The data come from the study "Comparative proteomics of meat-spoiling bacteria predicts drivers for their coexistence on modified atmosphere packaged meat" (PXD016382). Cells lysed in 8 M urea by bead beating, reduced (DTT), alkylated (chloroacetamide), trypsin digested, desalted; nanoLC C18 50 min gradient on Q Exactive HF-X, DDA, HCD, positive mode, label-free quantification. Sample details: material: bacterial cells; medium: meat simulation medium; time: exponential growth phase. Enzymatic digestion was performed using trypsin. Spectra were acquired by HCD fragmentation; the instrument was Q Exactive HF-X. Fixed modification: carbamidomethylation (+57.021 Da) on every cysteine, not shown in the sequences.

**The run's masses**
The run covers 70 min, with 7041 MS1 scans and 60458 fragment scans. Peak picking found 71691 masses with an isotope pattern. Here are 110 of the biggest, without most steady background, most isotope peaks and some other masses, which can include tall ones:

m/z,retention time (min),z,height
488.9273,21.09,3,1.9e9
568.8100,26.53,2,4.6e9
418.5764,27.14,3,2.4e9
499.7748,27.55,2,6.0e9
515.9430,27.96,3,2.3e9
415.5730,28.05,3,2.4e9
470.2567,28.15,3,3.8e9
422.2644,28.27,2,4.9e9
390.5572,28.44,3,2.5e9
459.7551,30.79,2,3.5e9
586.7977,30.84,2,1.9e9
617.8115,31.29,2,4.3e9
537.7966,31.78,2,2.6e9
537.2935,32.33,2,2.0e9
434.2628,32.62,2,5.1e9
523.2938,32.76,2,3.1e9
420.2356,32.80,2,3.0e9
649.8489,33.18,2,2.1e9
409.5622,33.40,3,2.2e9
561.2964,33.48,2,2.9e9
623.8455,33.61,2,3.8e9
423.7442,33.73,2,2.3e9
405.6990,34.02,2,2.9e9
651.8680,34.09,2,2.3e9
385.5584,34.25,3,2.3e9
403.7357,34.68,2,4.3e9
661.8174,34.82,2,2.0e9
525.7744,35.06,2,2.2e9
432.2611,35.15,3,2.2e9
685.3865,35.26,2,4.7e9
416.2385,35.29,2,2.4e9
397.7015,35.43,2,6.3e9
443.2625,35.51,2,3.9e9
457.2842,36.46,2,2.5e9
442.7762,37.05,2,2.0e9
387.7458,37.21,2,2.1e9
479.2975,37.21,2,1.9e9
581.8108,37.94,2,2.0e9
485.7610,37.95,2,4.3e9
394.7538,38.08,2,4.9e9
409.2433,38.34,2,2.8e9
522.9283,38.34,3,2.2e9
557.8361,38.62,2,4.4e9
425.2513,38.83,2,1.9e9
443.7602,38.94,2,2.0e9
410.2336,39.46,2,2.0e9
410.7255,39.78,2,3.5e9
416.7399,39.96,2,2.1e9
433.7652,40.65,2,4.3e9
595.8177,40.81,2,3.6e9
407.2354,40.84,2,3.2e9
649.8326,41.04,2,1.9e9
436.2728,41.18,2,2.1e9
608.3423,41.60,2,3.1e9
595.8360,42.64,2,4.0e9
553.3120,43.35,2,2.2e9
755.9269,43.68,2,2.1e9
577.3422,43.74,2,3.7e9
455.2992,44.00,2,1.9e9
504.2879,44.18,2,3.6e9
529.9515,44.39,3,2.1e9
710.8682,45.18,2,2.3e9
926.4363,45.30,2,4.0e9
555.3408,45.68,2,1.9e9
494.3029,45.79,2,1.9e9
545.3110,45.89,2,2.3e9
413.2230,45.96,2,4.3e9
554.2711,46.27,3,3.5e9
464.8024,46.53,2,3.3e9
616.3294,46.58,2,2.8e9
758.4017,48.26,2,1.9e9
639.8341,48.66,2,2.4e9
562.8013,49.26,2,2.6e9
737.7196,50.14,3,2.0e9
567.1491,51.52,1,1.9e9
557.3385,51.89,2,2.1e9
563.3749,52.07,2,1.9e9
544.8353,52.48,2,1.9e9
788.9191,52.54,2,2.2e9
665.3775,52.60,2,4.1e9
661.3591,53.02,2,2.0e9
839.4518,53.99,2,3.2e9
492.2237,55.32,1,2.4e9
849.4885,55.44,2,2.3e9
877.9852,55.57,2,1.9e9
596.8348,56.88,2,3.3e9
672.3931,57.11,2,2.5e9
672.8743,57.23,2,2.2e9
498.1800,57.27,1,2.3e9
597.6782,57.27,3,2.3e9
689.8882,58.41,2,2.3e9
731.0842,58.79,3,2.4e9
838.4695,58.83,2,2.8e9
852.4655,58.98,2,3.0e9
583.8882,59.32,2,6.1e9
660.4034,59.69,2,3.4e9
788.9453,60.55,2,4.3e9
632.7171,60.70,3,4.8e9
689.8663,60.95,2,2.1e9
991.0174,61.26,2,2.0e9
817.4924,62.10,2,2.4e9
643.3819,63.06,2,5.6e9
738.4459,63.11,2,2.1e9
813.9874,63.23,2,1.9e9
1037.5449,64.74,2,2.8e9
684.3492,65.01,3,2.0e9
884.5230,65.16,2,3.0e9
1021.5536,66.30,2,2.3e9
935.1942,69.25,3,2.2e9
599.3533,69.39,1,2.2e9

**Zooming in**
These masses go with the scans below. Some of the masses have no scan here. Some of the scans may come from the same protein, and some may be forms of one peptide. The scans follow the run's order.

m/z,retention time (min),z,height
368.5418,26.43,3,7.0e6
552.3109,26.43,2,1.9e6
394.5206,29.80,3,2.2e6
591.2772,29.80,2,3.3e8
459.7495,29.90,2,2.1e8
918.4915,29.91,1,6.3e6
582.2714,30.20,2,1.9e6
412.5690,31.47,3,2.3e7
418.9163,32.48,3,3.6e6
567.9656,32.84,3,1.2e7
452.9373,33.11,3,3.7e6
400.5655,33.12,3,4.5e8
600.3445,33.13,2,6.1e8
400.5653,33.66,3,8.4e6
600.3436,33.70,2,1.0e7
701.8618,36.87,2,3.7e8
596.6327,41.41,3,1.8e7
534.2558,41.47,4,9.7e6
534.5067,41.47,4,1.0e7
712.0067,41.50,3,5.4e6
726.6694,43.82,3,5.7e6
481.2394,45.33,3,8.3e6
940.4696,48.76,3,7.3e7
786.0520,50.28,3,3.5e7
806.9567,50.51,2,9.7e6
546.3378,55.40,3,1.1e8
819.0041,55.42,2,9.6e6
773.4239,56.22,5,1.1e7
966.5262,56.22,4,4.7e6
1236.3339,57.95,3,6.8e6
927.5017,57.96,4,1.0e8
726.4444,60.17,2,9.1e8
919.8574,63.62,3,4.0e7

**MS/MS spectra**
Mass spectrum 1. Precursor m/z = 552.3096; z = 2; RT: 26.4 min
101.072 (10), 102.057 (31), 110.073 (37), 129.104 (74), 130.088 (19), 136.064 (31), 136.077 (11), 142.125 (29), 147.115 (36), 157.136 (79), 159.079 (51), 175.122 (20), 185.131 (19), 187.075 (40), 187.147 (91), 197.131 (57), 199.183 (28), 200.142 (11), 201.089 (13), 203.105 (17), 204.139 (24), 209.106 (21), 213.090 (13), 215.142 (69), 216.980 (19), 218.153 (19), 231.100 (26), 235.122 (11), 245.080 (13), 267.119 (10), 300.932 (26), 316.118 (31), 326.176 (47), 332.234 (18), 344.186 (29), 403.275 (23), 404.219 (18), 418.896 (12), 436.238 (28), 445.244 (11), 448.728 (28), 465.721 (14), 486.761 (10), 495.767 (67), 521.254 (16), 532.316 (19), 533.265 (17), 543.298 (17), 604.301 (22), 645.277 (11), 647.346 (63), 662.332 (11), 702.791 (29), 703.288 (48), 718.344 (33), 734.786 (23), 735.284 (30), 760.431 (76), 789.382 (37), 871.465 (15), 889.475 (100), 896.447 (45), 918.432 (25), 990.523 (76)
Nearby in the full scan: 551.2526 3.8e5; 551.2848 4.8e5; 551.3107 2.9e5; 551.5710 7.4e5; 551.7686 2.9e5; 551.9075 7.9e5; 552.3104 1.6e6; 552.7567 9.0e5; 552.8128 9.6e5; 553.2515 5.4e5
Potential peptides: {"ITEIDEAKGK": "99%"}
Protein: Transcription termination/antitermination protein NusG (nusG, A0A1D2L4X2)
Fragment ions: y1 147.115; y2 204.139; y3 332.234; y4 403.275; y5 532.316; y6 647.346; y7 760.431; y8 889.475; y8(2+) 445.244; y9 990.523; y9(2+) 495.767; b2 215.142; b3 344.186; y1-H2O 129.104; y1-NH3 130.088; y8-H2O 871.465; y8-H2O(2+) 436.238; y9-H2O(2+) 486.761; b2-H2O 197.131; b3-H2O 326.176; a2 187.147; p-H2O(2+) 543.298; int(AK) 200.142; int(EA) 201.089; int(TE-CO) 203.105; int(TE-H2O) 213.090; int(TE) 231.100; int(DE) 245.080; int(DEA) 316.118; imm(E) 102.057

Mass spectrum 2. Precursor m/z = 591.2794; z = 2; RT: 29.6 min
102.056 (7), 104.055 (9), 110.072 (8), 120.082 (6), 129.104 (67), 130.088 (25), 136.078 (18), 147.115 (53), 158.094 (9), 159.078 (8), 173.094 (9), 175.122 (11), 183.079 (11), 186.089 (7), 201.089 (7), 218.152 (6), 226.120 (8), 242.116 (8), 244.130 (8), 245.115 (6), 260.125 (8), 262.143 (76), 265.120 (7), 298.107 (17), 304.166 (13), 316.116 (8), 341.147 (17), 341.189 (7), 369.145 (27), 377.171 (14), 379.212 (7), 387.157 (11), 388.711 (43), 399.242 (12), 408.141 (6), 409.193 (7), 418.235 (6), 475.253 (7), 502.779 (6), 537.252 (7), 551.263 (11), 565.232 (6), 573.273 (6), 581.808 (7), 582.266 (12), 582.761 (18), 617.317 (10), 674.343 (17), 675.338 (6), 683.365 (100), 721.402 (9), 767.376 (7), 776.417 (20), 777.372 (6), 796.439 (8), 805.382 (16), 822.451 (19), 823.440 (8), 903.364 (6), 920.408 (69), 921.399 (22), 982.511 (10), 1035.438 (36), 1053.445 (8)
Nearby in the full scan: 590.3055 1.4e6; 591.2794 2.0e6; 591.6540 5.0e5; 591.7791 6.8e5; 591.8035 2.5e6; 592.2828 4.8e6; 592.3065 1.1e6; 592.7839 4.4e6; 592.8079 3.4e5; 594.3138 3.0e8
Potential peptides: {"RIESMGMDDK": "99%"}
Protein: Transcription termination/antitermination protein NusG (nusG, A0A1D2L4X2)
Fragment ions: y1 147.115; y2 262.143; y3 377.171; y5 565.232; b3 399.242; b5 617.317; b6 674.343; b7 805.382; b8 920.408; b9 1035.438; y1-H2O 129.104; y1-NH3 130.088; y2-H2O 244.130; y2-NH3 245.115; p-H2O(2+) 582.266; p-NH3(2+) 582.761; imm(E) 102.056; imm(M) 104.055

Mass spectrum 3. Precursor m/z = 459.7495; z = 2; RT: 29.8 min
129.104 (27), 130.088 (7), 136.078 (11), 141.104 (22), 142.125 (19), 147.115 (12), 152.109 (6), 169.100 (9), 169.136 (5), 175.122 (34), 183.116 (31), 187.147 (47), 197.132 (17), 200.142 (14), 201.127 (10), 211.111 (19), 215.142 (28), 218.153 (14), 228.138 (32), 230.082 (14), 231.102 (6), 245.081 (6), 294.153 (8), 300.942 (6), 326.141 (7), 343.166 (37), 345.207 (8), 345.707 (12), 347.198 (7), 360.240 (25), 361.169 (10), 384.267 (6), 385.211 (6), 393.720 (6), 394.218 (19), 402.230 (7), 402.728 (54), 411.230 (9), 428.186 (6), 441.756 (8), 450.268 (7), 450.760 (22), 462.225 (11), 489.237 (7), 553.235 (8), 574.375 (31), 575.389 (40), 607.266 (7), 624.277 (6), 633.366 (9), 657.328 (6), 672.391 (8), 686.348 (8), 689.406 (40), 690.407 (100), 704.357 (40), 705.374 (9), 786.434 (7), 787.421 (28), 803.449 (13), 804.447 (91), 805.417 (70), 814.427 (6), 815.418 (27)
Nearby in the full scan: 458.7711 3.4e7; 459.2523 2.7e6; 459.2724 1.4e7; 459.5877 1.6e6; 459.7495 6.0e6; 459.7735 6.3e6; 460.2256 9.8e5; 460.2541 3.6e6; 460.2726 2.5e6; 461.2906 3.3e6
Compared with scan 1, this peptide measures about 185.12 Da lighter. Shared peaks include scan 1's b2 and y1. Shifted by that mass: that scan's y4 to 218.153 (y2 here), y5 to 347.198 (y3 here), y6 to 462.225 (y4 here), y8 to 704.357 (y6 here).
Potential peptides: {"ITEIDEAK": "98%"}
Protein: Transcription termination/antitermination protein NusG (nusG, A0A1D2L4X2)
Fragment ions: y1 147.115; y2 218.153; y3 347.198; y4 462.225; y6 704.357; b2 215.142; y1-H2O 129.104; y1-NH3 130.088; y2-H2O 200.142; y2-NH3 201.127; y6-H2O 686.348; b2-H2O 197.132; a2 187.147

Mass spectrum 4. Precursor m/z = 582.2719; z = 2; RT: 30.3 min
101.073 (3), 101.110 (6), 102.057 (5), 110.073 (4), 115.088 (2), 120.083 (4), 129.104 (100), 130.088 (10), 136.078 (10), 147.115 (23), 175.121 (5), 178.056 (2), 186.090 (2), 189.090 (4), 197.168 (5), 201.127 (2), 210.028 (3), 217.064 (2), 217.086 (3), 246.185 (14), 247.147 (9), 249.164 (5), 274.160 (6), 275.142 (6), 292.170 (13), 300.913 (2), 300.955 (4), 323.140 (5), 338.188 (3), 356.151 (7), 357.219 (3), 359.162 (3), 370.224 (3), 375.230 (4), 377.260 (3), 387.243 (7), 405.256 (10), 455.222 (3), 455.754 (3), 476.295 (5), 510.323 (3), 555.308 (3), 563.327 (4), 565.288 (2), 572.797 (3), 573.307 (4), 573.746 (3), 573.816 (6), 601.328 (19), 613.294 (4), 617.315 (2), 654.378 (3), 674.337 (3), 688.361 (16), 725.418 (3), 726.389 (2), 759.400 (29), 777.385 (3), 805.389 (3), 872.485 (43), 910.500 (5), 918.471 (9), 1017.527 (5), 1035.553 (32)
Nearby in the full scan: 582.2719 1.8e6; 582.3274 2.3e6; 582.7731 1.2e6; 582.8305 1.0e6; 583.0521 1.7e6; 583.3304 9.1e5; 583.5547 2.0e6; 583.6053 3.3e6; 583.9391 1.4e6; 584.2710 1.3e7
Potential peptides: unassigned

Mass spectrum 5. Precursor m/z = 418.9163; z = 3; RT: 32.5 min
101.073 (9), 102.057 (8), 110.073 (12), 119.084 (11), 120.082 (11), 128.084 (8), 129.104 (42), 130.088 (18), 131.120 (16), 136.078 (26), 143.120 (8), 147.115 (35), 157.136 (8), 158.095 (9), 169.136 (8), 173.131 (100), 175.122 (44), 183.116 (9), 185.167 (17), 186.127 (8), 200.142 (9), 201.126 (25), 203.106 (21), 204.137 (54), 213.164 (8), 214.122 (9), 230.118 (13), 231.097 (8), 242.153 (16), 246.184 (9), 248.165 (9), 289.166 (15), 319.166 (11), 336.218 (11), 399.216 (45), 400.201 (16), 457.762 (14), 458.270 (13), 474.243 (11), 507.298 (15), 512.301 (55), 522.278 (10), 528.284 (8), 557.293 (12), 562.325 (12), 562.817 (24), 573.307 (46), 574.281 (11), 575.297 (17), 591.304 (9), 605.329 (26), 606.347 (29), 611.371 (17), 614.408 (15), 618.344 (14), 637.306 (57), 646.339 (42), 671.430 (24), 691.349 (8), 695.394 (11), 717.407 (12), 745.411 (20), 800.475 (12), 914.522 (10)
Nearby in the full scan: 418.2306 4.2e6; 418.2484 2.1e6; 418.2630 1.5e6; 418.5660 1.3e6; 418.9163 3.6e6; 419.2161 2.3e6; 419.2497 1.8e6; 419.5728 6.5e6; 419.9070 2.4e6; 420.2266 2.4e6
Potential peptides: {"IQVNEGPTLKR": "99%"}
Protein: Large ribosomal subunit protein uL22 (rplV, A0A1D2LCI4)
Fragment ions: y1 175.122; y5 614.408; y6 671.430; y6(2+) 336.218; y7 800.475; y8 914.522; y8(2+) 457.762; y9(2+) 507.298; b2 242.153; y1-NH3 158.095; y3-NH3(2+) 200.142; y10-H2O(2+) 562.325; y10-NH3(2+) 562.817; imm(Q) 101.073; imm(E) 102.057

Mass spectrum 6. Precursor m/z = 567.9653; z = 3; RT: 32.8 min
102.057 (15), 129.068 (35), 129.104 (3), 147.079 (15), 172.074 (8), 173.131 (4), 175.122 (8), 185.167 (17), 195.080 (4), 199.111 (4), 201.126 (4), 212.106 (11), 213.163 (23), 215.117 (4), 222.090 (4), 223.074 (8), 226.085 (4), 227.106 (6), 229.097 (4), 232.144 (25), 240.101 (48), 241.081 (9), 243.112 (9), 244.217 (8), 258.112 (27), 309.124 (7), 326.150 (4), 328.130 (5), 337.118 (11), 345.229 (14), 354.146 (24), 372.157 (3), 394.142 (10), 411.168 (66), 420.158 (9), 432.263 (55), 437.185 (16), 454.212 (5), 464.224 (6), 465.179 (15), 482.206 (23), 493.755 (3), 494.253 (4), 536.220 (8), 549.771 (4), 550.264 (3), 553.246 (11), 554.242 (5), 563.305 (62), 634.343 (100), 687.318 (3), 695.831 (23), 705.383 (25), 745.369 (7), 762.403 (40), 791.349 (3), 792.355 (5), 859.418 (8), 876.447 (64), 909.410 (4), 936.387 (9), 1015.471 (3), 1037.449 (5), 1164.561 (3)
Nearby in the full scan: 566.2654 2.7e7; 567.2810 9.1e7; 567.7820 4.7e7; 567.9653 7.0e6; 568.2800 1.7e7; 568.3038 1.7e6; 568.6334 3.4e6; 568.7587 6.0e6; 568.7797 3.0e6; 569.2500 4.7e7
Potential peptides: {"VLVPEEEETETKNGK": "55%", "none of these": "45%"}
Protein: Transcription termination/antitermination protein NusG (nusG, A0A1D2L4X2), if the peptide is right
Fragment ions: y10 1164.561; y12(2+) 695.831; b2 213.163; y12-NH3(2+) 687.318; a2 185.167

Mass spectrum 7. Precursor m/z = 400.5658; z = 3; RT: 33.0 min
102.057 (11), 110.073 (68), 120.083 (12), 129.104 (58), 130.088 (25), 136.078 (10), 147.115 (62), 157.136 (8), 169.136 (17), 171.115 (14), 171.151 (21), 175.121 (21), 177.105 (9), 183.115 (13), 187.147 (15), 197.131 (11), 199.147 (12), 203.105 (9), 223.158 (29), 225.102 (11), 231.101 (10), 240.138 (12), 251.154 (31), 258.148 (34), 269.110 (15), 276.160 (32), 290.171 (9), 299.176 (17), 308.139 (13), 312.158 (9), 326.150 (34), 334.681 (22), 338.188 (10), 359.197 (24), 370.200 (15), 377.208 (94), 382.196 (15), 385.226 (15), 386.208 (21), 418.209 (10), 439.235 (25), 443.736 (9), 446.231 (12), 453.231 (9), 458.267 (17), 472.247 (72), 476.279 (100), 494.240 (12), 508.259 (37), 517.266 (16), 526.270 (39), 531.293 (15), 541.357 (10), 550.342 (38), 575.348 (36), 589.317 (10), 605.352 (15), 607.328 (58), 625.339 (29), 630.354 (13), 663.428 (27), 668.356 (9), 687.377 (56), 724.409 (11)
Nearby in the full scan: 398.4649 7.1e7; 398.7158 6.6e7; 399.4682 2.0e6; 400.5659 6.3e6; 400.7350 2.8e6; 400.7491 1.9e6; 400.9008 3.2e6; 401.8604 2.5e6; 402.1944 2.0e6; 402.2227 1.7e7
Potential peptides: {"TSHISVVVTEK": "99%"}
Protein: Large ribosomal subunit protein uL22 (rplV, A0A1D2LCI4)
Fragment ions: y1 147.115; y2 276.160; y3 377.208; y4 476.279; y5 575.348; b3 326.150; b4 439.235; b5 526.270; b6 625.339; b7 724.409; y1-H2O 129.104; y1-NH3 130.088; y2-H2O 258.148; y3-H2O 359.197; y4-H2O 458.267; b3-H2O 308.139; b5-H2O 508.259; b6-H2O 607.328; int(VV-CO) 171.151; int(VV) 199.147; int(TE-CO) 203.105; int(HI-CO) 223.158; int(SH) 225.102; int(TE) 231.101; int(HI) 251.154; int(SHI) 338.188; imm(E) 102.057; imm(H) 110.073
Probable second peptide in the scan: IGLASPDK/2 at m/z 400.74, with b2 171.115; y4 446.231; y5 517.266; y6 630.354; y7 687.377

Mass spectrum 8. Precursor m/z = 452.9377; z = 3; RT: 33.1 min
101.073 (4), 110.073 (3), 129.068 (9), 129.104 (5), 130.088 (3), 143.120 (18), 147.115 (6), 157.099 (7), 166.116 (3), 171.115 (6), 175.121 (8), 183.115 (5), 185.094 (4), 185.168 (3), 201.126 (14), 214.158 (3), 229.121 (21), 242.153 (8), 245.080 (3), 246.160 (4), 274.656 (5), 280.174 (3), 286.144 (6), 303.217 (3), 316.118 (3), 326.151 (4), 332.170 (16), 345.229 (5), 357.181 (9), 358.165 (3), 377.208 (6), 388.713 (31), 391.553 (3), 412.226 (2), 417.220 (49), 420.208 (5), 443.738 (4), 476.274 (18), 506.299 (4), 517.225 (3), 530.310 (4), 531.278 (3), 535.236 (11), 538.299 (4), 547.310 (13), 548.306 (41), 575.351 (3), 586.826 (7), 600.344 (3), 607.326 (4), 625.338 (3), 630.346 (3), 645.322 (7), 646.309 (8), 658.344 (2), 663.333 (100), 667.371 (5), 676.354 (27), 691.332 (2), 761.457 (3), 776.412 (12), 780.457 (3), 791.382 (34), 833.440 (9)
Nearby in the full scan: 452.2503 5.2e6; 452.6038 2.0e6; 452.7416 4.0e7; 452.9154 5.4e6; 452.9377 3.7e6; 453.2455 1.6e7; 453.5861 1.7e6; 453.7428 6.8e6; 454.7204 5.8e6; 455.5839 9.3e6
Potential peptides: {"RTSHISVVVTEK via the M+1 peak": "65%", "none of these": "35%"}
Protein: Large ribosomal subunit protein uL22 (rplV, A0A1D2LCI4), if the peptide is right
Fragment ions: y1 147.115; y3 377.208; y4 476.274; y5 575.351; y7 761.457; y9(2+) 506.299; y11(2+) 600.344; y1-H2O 129.104; y1-NH3 130.088; imm(H) 110.073

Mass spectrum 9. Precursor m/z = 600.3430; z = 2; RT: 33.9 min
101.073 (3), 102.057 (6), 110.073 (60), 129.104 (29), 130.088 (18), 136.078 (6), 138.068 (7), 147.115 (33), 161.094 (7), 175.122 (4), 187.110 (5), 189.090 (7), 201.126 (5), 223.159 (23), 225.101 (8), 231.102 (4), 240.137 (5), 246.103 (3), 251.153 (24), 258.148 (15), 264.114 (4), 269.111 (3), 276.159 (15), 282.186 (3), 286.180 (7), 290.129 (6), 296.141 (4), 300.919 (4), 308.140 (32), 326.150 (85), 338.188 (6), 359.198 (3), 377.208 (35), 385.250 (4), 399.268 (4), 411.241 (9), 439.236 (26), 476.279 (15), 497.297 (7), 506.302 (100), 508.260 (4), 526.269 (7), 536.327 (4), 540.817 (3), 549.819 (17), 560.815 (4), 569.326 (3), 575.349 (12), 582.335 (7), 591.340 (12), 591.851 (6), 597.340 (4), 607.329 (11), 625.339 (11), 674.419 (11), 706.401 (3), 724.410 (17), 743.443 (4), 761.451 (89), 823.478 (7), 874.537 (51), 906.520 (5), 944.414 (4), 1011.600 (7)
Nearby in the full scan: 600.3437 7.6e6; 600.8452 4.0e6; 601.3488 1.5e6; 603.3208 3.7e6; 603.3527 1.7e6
The same neutral mass as scan 7, in a different charge state. Shared peaks include scan 7's b5, b6, b7, y1, y2, y3, y4 and y5.
Potential peptides: {"TSHISVVVTEK": "99%"}
Protein: Large ribosomal subunit protein uL22 (rplV, A0A1D2LCI4)
Fragment ions: y1 147.115; y2 276.159; y3 377.208; y4 476.279; y5 575.349; y6 674.419; y7 761.451; y8 874.537; y9 1011.600; y9(2+) 506.302; y10(2+) 549.819; b2 189.090; b3 326.150; b4 439.236; b5 526.269; b6 625.339; b7 724.410; b8 823.478; y1-H2O 129.104; y1-NH3 130.088; y2-H2O 258.148; y3-H2O 359.198; y7-H2O 743.443; y9-H2O(2+) 497.297; y10-H2O(2+) 540.817; b3-H2O 308.140; b5-H2O 508.260; b6-H2O 607.329; b7-H2O 706.401; b9-H2O 906.520; a2 161.094; a4 411.241; a6 597.340; p-H2O(2+) 591.340; int(SV) 187.110; int(IS) 201.126; int(HI-CO) 223.159; int(SH) 225.101; int(TE) 231.102; int(HI) 251.153; int(SVV) 286.180; int(SHI) 338.188; int(SVVV) 385.250; int(ISVV) 399.268; imm(E) 102.057; imm(H) 110.073

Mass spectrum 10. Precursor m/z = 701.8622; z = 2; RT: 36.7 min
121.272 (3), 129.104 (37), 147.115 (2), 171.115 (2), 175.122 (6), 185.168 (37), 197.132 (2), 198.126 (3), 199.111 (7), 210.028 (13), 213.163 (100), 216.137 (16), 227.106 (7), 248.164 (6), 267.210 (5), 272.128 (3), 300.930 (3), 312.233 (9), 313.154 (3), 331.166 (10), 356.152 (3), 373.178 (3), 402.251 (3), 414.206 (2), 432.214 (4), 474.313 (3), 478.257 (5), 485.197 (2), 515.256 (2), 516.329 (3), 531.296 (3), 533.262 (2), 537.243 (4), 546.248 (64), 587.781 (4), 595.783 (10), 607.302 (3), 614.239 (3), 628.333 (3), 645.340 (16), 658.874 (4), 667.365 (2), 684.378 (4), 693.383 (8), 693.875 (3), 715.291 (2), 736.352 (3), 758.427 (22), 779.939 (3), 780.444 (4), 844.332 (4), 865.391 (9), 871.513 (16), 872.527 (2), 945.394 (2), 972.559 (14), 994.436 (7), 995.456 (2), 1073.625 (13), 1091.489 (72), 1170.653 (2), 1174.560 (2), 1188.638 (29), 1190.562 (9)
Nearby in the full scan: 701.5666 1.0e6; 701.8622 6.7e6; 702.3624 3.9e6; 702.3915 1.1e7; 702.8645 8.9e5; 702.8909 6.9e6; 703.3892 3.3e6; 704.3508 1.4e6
Potential peptides: {"VLVPEEEETETK": "99%"}
Protein: Transcription termination/antitermination protein NusG (nusG, A0A1D2L4X2)
Fragment ions: y1 147.115; y2 248.164; y4 478.257; y5 607.302; y6 736.352; y7 865.391; y8 994.436; y9 1091.489; y9(2+) 546.248; y10 1190.562; y10(2+) 595.783; b2 213.163; b3 312.233; y1-H2O 129.104; y9-H2O(2+) 537.243; a2 185.168; int(VP) 197.132; int(PE-CO) 199.111; int(PE) 227.106; int(PEE) 356.152; int(PEEE) 485.197; int(PEEEE) 614.239; int(PEEEET) 715.291

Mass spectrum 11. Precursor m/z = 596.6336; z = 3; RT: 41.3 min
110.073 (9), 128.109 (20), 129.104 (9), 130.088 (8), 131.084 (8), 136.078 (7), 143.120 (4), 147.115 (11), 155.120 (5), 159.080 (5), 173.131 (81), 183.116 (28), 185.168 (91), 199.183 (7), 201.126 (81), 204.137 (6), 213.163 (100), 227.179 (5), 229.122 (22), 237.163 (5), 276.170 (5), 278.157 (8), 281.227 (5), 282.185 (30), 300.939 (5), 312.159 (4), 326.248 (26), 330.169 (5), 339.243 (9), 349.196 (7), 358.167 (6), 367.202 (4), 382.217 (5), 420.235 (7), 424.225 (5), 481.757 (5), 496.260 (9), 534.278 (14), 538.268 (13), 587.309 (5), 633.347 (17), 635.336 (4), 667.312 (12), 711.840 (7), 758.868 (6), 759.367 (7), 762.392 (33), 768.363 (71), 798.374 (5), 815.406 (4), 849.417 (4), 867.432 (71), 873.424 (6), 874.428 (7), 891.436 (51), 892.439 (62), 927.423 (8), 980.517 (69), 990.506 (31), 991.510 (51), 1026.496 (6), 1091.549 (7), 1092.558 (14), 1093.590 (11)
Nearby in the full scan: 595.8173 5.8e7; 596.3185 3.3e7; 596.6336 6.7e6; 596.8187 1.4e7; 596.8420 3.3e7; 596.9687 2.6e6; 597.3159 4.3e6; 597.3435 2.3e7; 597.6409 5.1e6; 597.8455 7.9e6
Potential peptides: {"SAIANAEHNYDLDINK": "30%", "none of these": "70%"}
Protein: Large ribosomal subunit protein uL22 (rplV, A0A1D2LCI4), if the peptide is right
Fragment ions: y1 147.115; y2(2+) 131.084; y13(2+) 758.868; y14(2+) 815.406; y1-H2O 129.104; y1-NH3 130.088; imm(H) 110.073; imm(Y) 136.078; y13(2+) iso1 759.367

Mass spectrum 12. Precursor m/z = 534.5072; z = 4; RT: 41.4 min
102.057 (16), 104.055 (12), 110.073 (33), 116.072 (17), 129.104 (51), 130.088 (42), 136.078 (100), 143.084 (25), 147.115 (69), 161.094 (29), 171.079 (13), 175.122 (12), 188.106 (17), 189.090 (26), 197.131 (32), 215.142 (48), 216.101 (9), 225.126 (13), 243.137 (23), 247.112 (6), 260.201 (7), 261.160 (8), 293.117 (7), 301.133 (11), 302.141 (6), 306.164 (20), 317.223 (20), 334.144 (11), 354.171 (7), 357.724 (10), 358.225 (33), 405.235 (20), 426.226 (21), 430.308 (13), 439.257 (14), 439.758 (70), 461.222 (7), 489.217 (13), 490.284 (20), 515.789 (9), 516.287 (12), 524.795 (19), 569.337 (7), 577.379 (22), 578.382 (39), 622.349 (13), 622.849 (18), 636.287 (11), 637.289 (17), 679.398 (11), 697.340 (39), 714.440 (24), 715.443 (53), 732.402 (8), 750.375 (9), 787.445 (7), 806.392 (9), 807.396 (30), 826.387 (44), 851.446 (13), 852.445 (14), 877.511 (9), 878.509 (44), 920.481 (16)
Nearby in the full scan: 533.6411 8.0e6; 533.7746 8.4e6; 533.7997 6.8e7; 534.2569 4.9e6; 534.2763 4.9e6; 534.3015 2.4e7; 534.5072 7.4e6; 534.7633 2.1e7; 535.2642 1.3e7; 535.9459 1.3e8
Potential peptides: unidentified

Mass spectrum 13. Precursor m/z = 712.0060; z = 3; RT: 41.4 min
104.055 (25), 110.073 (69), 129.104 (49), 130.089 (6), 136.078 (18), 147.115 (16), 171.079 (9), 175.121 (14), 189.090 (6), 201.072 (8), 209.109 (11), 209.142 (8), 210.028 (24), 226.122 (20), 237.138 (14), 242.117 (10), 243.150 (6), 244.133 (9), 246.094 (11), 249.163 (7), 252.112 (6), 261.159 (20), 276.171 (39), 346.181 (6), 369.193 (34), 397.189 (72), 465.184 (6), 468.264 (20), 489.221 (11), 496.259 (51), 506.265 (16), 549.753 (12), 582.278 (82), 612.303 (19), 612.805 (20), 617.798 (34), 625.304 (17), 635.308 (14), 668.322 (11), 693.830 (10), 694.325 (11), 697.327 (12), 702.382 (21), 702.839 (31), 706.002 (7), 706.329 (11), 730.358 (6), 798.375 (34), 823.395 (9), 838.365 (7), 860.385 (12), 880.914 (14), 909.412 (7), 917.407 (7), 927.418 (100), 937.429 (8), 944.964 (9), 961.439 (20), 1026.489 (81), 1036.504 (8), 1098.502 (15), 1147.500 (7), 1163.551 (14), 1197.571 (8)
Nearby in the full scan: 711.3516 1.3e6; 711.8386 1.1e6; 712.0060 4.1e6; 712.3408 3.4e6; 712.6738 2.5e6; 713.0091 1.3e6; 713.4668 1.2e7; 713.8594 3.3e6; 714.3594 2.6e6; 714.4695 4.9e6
Potential peptides: {"MNKDWYVVHTYSGYENK": "99%"}
Protein: Transcription termination/antitermination protein NusG (nusG, A0A1D2L4X2)
Fragment ions: y1 147.115; y2 261.159; y6 697.327; y7 860.385; y8 961.439; y9 1098.502; y9(2+) 549.753; y10 1197.571; y12(2+) 730.358; y13(2+) 823.395; y14(2+) 880.914; y15(2+) 944.964; y16(3+) 668.322; b2 246.094; b4 489.221; b6 838.365; b7 937.429; b8 1036.504; y1-H2O 129.104; y1-NH3 130.089; y2-H2O 243.150; y2-NH3 244.133; p-H2O(3+) 706.002; p-NH3(3+) 706.329; int(DWY) 465.184; imm(M) 104.055; imm(H) 110.073; imm(Y) 136.078

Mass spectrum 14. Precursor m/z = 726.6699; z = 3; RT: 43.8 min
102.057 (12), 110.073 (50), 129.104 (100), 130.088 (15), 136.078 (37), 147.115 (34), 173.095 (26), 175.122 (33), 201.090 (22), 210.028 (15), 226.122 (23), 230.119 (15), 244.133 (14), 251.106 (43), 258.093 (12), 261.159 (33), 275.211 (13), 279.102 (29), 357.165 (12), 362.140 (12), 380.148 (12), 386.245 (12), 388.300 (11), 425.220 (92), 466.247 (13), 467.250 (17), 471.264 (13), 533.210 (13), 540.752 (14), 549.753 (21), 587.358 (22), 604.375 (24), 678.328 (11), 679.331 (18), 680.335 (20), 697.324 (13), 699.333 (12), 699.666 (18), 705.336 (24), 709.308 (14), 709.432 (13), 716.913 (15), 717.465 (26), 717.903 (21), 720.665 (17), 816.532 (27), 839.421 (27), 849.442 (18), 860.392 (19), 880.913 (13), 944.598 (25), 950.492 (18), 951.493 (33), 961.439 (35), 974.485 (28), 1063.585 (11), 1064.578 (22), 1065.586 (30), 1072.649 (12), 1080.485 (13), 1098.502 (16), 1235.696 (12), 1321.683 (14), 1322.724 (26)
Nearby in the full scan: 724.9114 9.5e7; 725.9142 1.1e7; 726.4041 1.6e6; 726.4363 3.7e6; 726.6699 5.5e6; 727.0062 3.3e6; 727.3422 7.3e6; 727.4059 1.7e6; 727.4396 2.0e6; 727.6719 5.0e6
Relative to scan 13, the neutral mass is about 43.99 Da heavier. Shared peaks include scan 13's y1, y2, y6, y7, y8, y9, y9(2+) and y14(2+). Moved by the same mass: that scan's b4 to 533.210.
Potential peptides: {"[Formyl]-M[Oxidation]NKDWYVVHTYSGYENK": "85%", "none of these": "15%"}
Protein: Transcription termination/antitermination protein NusG (nusG, A0A1D2L4X2)
Fragment ions: y1 147.115; y2 261.159; y6 697.324; y7 860.392; y8 961.439; y9 1098.502; y9(2+) 549.753; y14(2+) 880.913; b4 533.210; b8(2+) 540.752; y1-H2O 129.104; y1-NH3 130.088; y2-NH3 244.133; p-CH4SO(3+) 705.336; p-H2O(3+) 720.665; imm(E) 102.057; imm(H) 110.073; imm(Y) 136.078

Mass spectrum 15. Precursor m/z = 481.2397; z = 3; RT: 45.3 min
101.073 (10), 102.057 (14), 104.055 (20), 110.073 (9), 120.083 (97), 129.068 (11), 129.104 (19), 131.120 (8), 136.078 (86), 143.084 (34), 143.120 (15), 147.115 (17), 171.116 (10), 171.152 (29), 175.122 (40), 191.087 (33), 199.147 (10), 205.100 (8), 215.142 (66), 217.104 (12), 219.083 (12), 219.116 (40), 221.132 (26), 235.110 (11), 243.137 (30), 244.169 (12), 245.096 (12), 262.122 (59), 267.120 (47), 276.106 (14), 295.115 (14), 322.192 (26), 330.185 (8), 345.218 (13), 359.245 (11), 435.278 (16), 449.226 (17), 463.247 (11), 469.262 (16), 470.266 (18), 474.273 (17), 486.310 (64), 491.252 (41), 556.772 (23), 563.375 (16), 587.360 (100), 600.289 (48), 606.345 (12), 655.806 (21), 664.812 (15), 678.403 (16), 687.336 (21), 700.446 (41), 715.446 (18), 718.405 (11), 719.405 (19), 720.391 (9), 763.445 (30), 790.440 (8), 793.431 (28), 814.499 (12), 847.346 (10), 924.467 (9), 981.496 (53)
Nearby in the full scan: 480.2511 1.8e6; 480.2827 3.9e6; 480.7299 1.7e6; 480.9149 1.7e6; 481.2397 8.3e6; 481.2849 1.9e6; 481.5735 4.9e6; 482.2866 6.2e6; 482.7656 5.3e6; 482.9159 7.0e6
Potential peptides: {"IESMGMDDKIFR": "99%"}
Protein: Transcription termination/antitermination protein NusG (nusG, A0A1D2L4X2)
Fragment ions: y1 175.122; y2 322.192; y3 435.278; y4 563.375; y5 678.403; y6 793.431; y7 924.467; y8 981.496; y8(2+) 491.252; y9(2+) 556.772; y10(2+) 600.289; y11(2+) 664.812; b2 243.137; y11-H2O(2+) 655.806; a2 215.142; int(SMG) 276.106; imm(E) 102.057; imm(M) 104.055; imm(F) 120.083

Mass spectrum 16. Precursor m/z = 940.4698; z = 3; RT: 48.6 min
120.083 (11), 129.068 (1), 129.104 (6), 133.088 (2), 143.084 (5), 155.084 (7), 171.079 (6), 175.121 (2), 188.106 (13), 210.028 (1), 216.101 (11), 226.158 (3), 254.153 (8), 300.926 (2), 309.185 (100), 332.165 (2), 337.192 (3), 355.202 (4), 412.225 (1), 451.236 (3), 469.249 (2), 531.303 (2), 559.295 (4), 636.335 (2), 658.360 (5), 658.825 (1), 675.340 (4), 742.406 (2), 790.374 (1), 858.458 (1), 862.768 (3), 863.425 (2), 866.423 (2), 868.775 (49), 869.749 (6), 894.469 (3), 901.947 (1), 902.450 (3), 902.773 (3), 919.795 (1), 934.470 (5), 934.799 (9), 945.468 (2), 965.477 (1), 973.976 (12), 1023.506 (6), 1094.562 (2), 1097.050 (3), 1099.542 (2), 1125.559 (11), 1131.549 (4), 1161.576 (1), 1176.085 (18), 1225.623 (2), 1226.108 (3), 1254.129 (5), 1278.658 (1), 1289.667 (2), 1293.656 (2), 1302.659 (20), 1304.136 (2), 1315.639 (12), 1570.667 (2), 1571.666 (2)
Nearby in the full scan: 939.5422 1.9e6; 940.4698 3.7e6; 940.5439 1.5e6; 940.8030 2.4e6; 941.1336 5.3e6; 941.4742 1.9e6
Potential peptides: {"NTPGVTGFVGSAGSGSKPSPMLDEEIER": "99%"}
Protein: Transcription termination/antitermination protein NusG (nusG, A0A1D2L4X2)
Fragment ions: y1 175.121; y5 675.340; y6 790.374; y9 1131.549; y11 1315.639; y16(2+) 866.423; y17(2+) 901.947; y18(2+) 945.468; y19(2+) 973.976; y20(2+) 1023.506; y21(2+) 1097.050; y22(2+) 1125.559; y23(2+) 1176.085; y24(2+) 1225.623; y25(2+) 1254.129; y26(2+) 1302.659; y26(3+) 868.775; y27(3+) 902.450; b2 216.101; b5 469.249; y19-NH3(2+) 965.477; y26-H2O(2+) 1293.656; b5-H2O 451.236; a2 188.106; p-H2O(3+) 934.470; p-NH3(3+) 934.799; int(PGV) 254.153; int(TPGV) 355.202; int(PGVTG) 412.225; int(PGVTGF) 559.295; imm(F) 120.083

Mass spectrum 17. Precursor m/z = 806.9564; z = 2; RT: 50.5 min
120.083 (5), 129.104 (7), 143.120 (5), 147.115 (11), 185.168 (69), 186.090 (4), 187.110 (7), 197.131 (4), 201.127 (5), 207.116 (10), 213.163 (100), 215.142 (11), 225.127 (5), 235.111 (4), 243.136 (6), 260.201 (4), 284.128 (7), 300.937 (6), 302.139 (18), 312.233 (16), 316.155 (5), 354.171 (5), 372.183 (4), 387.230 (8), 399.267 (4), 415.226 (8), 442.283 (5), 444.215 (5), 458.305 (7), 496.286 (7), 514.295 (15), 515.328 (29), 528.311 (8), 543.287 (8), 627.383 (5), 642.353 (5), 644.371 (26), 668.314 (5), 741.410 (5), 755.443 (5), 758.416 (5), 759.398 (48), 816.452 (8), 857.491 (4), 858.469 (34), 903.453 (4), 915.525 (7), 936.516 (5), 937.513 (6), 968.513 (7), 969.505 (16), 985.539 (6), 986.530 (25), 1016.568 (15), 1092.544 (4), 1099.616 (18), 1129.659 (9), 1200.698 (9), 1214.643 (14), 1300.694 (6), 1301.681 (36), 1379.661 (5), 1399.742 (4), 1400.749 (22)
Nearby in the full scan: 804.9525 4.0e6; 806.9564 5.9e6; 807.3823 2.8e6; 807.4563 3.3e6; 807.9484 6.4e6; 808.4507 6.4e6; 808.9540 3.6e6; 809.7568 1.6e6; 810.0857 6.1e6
Potential peptides: {"LVVSDIQVN[Deamidated]EGPTLK": "99%"}
Protein: Large ribosomal subunit protein uL22 (rplV, A0A1D2LCI4)
Fragment ions: y1 147.115; y2 260.201; y4 458.305; y5 515.328; y6 644.371; y7 759.398; y8 858.469; y9 986.530; y10 1099.616; y11 1214.643; y12 1301.681; y13 1400.749; b2 213.163; b3 312.233; b4 399.267; b5 514.295; b6 627.383; b7 755.443; y1-H2O 129.104; y9-H2O 968.513; y9-NH3 969.505; y14-H2O(2+) 741.410; b5-H2O 496.286; a2 185.168; int(VS) 187.110; int(TL-H2O) 197.131; int(TL) 215.142; int(EGP) 284.128; int(VSD) 302.139; int(SDI) 316.155; int(VSDI) 415.226; int(SDIQ) 444.215

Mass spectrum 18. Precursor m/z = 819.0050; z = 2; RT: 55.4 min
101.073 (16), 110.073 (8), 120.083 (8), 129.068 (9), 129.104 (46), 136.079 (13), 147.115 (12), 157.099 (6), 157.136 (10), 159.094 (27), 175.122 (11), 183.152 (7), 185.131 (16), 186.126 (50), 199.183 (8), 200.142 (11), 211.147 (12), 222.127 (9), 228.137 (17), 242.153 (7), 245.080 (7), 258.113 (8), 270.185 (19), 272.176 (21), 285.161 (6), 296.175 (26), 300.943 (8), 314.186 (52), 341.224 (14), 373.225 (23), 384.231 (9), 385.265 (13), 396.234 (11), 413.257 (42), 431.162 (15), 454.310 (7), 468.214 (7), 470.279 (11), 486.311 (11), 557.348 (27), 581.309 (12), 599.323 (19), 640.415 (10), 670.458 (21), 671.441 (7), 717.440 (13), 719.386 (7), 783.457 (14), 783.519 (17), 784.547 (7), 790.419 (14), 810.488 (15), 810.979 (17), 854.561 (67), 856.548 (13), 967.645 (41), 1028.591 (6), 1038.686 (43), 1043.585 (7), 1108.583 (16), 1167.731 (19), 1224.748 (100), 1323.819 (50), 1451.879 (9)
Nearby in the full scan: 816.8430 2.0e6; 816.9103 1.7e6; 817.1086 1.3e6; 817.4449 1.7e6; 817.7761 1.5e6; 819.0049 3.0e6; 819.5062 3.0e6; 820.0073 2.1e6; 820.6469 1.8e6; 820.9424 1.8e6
Potential peptides: {"GKQVGEAIAILALTPR": "99%"}
Protein: Large ribosomal subunit protein uL22 (rplV, A0A1D2LCI4)
Fragment ions: y1 175.122; y2 272.176; y3 373.225; y4 486.311; y5 557.348; y7 783.519; y8 854.561; y9 967.645; y10 1038.686; y11 1167.731; y12 1224.748; y13 1323.819; y14 1451.879; b2 186.126; b3 314.186; b4 413.257; b5 470.279; b6 599.323; y14-H2O(2+) 717.440; b3-H2O 296.175; b4-NH3 396.234; b6-H2O 581.309; p-NH3(2+) 810.488; int(VG-CO) 129.104; int(VG) 157.099; int(AI-CO) 157.136; int(AI) 185.131; int(QV-CO) 200.142; int(QV) 228.137; int(GEA) 258.113; int(QVG) 285.161; imm(Q) 101.073

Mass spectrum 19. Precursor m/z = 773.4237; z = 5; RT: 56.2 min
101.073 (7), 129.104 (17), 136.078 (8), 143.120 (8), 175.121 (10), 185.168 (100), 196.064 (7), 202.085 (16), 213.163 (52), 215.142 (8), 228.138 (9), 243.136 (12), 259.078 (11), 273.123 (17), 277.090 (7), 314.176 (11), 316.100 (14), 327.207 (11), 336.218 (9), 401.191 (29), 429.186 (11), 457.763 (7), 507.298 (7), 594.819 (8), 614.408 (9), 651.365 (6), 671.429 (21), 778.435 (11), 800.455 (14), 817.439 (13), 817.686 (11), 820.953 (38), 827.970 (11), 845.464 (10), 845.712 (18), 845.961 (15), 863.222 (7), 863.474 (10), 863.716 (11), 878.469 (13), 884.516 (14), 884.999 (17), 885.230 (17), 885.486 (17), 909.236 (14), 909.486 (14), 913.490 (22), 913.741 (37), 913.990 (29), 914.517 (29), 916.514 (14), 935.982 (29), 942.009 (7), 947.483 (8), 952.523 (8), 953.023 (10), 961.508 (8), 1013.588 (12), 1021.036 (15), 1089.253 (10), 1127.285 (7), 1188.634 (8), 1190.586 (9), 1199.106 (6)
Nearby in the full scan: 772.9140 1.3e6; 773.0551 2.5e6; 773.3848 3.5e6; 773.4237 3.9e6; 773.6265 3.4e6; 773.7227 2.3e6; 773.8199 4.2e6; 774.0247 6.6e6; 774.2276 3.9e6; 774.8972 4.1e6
Relative to scan 5, the neutral mass is about 2608.36 Da heavier. The peaks in common include scan 5's y1, y5, y6, y6(2+), y8, y8(2+) and y9(2+).
Potential peptides: {"VLNSAIANAEHNYDLDINKLVVSDIQVNEGPTLKR": "90%"}
Protein: Large ribosomal subunit protein uL22 (rplV, A0A1D2LCI4)
Fragment ions: y1 175.121; y5 614.408; y6 671.429; y6(2+) 336.218; y8 914.517; y8(2+) 457.763; y9 1013.588; y9(2+) 507.298; y14(2+) 778.435; y15(2+) 827.970; y16(2+) 884.516; y29(3+) 1089.253; b2 213.163; b3 327.207; a2 185.168; int(NSA) 273.123; imm(Q) 101.073; imm(Y) 136.078

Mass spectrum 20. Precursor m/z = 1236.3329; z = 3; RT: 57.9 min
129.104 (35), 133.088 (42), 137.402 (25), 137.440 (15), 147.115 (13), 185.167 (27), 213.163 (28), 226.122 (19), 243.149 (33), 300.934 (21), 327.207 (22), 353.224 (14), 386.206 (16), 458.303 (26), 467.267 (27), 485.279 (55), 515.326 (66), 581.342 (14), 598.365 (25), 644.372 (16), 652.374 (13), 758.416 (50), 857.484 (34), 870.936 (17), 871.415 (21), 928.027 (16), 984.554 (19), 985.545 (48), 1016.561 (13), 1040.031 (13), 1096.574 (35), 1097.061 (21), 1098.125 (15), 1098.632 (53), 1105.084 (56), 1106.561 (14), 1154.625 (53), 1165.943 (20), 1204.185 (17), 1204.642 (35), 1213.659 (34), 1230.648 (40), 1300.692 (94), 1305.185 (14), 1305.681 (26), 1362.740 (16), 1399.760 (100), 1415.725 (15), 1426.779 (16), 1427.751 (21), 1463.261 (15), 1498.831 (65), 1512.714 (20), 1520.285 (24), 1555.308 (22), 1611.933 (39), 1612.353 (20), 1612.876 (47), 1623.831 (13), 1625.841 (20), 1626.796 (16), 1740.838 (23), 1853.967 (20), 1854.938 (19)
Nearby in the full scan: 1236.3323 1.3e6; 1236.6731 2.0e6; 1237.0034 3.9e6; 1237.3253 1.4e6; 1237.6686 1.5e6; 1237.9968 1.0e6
Against scan 19, this peptide measures about 156.11 Da lighter. Shared peaks include that scan's b2 and b3. Moved by the same mass: that scan's y5 to 458.303 (y4 here), y6 to 515.326 (y5 here), y8 to 758.416 (y7 here), y9 to 857.484 (y8 here).
Potential peptides: {"VLNSAIANAEHNYDLDINKLVVSDIQVNEGPTLK": "99%"}
Protein: Large ribosomal subunit protein uL22 (rplV, A0A1D2LCI4)
Fragment ions: y1 147.115; y4 458.303; y5 515.326; y6 644.372; y7 758.416; y8 857.484; y9 985.545; y10 1098.632; y11 1213.659; y12 1300.692; y13 1399.760; y14 1498.831; y15 1611.933; y20(2+) 1098.125; y24(2+) 1362.740; y28(2+) 1555.308; b2 213.163; b3 327.207; b5 485.279; b6 598.365; b14 1512.714; b16 1740.838; b16(2+) 870.936; b20(2+) 1105.084; b21(2+) 1154.625; b24(2+) 1305.185; y1-H2O 129.104; b5-H2O 467.267; b6-NH3 581.342; b7-NH3 652.374; b19-NH3(2+) 1040.031; b20-NH3(2+) 1096.574; a2 185.167; p-NH3(3+) 1230.648; int(NK) 243.149; int(LNSA) 386.206; b24(2+) iso1 1305.681

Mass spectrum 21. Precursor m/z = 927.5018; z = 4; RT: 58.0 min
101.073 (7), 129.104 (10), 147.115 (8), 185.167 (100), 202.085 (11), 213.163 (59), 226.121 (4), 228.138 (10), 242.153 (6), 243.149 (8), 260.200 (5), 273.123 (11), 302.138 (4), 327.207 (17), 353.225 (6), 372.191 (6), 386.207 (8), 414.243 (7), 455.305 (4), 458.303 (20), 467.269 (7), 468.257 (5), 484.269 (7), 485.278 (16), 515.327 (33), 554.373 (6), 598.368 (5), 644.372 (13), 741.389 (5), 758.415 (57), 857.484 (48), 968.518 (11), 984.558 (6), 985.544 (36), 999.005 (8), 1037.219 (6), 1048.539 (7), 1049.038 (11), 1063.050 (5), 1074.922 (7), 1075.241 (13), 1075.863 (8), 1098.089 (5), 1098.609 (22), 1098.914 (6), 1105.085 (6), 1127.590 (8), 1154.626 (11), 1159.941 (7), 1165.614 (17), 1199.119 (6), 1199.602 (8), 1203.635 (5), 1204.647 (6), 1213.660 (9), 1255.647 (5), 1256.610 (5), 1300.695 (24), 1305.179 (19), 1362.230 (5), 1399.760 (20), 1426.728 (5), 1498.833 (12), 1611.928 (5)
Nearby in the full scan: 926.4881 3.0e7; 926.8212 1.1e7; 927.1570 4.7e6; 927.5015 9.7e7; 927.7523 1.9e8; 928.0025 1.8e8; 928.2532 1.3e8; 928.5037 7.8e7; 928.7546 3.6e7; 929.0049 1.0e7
The same neutral mass as scan 20, in a different charge state and at about the same time. The peaks in common include that scan's y7, y8, y9, y11, y12, y13, y14 and y15.
Potential peptides: {"VLNSAIANAEHNYDLDINKLVVSDIQVNEGPTLK": "99%"}
Protein: Large ribosomal subunit protein uL22 (rplV, A0A1D2LCI4)
Fragment ions: y1 147.115; y2 260.200; y4 458.303; y5 515.327; y6 644.372; y7 758.415; y8 857.484; y9 985.544; y11 1213.660; y12 1300.695; y13 1399.760; y14 1498.833; y15 1611.928; y28(3+) 1037.219; y31(3+) 1127.590; y32(3+) 1165.614; b2 213.163; b3 327.207; b4 414.243; b5 485.278; b6 598.368; b19(2+) 1048.539; b20(2+) 1105.085; b21(2+) 1154.626; b24(2+) 1305.179; y1-H2O 129.104; y7-NH3 741.389; y9-NH3 968.518; y9-H2O(2+) 484.269; b5-H2O 467.269; b5-NH3 468.257; a2 185.167; int(NS) 202.085; int(LN) 228.138; int(IQ) 242.153; int(NK) 243.149; int(NSA) 273.123; int(VSD) 302.138; int(LNSA) 386.207; int(NKLV) 455.305; imm(Q) 101.073; b19(2+) iso1 1049.038

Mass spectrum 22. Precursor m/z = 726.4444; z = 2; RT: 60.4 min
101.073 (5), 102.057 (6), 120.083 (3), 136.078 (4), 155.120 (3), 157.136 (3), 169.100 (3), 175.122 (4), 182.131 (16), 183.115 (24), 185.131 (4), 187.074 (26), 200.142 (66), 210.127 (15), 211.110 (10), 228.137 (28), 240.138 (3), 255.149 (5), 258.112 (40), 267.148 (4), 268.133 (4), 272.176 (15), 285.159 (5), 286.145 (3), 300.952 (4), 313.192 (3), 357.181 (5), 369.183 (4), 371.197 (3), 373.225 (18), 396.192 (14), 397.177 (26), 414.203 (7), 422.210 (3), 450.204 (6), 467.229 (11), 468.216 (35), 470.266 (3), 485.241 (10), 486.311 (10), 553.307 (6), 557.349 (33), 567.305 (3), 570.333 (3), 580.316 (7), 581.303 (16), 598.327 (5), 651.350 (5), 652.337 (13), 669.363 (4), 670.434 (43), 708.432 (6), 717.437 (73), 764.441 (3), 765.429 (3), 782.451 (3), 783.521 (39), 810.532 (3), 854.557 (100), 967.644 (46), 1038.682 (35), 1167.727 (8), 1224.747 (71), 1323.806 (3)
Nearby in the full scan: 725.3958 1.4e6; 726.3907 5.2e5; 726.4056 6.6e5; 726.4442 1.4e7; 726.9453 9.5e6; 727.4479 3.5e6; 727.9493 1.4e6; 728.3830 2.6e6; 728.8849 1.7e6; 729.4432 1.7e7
Compared with scan 18, the neutral mass is about 185.12 Da lighter. Shared peaks include that scan's y5, y7, y8, y9, y10, y11, y12 and y13. Shifted by that mass: scan 18's b4 to 228.137 (b2 here), b5 to 285.159 (b3 here), b6 to 414.203 (b4 here).
Potential peptides: {"QVGEAIAILALTPR": "99%"}
Protein: Large ribosomal subunit protein uL22 (rplV, A0A1D2LCI4)
Fragment ions: y1 175.122; y2 272.176; y3 373.225; y4 486.311; y5 557.349; y6 670.434; y7 783.521; y8 854.557; y9 967.644; y10 1038.682; y11 1167.727; y12 1224.747; y13 1323.806; b2 228.137; b3 285.159; b4 414.203; b5 485.241; b6 598.327; b7 669.363; b8 782.451; y2-NH3 255.149; b2-H2O 210.127; b2-NH3 211.110; b3-H2O 267.148; b3-NH3 268.133; b4-H2O 396.192; b4-NH3 397.177; b5-H2O 467.229; b5-NH3 468.216; b6-H2O 580.316; b6-NH3 581.303; b7-H2O 651.350; b7-NH3 652.337; b8-H2O 764.441; b8-NH3 765.429; a1 101.073; a2 200.142; a6 570.333; p-H2O(2+) 717.437; int(AI-CO) 157.136; int(AI) 185.131; int(GE) 187.074; int(GEA) 258.112; int(VGE) 286.145; int(VGEA) 357.181; int(GEAI) 371.197; imm(E) 102.057

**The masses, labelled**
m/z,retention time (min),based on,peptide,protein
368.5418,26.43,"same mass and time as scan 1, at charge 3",ITEIDEAKGK,nusG
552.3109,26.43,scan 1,ITEIDEAKGK,nusG
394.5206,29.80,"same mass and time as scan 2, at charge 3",RIESMGMDDK,nusG
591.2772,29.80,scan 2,RIESMGMDDK,nusG
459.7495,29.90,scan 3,ITEIDEAK,nusG
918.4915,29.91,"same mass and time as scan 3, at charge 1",ITEIDEAK,nusG
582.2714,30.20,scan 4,unlabelled,-
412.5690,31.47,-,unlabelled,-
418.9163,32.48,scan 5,IQVNEGPTLKR,rplV
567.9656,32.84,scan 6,VLVPEEEETETKNGK (uncertain),"nusG, if the peptide is right"
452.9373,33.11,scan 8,RTSHISVVVTEK via the M+1 peak (uncertain),"rplV, if the peptide is right"
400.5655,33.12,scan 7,TSHISVVVTEK,rplV
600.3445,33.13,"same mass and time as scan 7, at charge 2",TSHISVVVTEK,rplV
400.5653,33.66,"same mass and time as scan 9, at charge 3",TSHISVVVTEK,rplV
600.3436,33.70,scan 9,TSHISVVVTEK,rplV
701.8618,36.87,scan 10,VLVPEEEETETK,nusG
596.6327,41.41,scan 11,SAIANAEHNYDLDINK (only a guess),"rplV, if the peptide is right"
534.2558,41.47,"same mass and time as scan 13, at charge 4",MNKDWYVVHTYSGYENK,nusG
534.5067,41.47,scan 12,unlabelled,-
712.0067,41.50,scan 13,MNKDWYVVHTYSGYENK,nusG
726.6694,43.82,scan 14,[Formyl]-M[Oxidation]NKDWYVVHTYSGYENK,nusG
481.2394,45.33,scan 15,IESMGMDDKIFR,nusG
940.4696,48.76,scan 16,NTPGVTGFVGSAGSGSKPSPMLDEEIER,nusG
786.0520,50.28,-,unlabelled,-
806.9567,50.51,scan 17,LVVSDIQVN[Deamidated]EGPTLK,rplV
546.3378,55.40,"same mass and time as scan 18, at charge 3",GKQVGEAIAILALTPR,rplV
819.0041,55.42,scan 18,GKQVGEAIAILALTPR,rplV
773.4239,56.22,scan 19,VLNSAIANAEHNYDLDINKLVVSDIQVNEGPTLKR,rplV
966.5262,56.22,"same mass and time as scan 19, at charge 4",VLNSAIANAEHNYDLDINKLVVSDIQVNEGPTLKR,rplV
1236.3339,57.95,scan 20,VLNSAIANAEHNYDLDINKLVVSDIQVNEGPTLK,rplV
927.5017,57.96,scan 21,VLNSAIANAEHNYDLDINKLVVSDIQVNEGPTLK,rplV
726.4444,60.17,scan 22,QVGEAIAILALTPR,rplV
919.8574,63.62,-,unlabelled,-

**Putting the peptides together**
- Scans 1, 2, 3, 10, 13, 14, 15 and 16: 7 peptides of Transcription termination/antitermination protein NusG (nusG, A0A1D2L4X2). These scans cover residues 1-17, 25-49, 81-108 and 144-153 of its 177 residues. Scan 6 may belong here too.
- Scans 5, 7, 9, 17, 18, 19, 20, 21 and 22: 7 peptides of Large ribosomal subunit protein uL22 (rplV, A0A1D2LCI4). These scans cover residues 30-45, 54-88 and 104-114 of its 114 residues. Scans 8 and 11 may belong here too.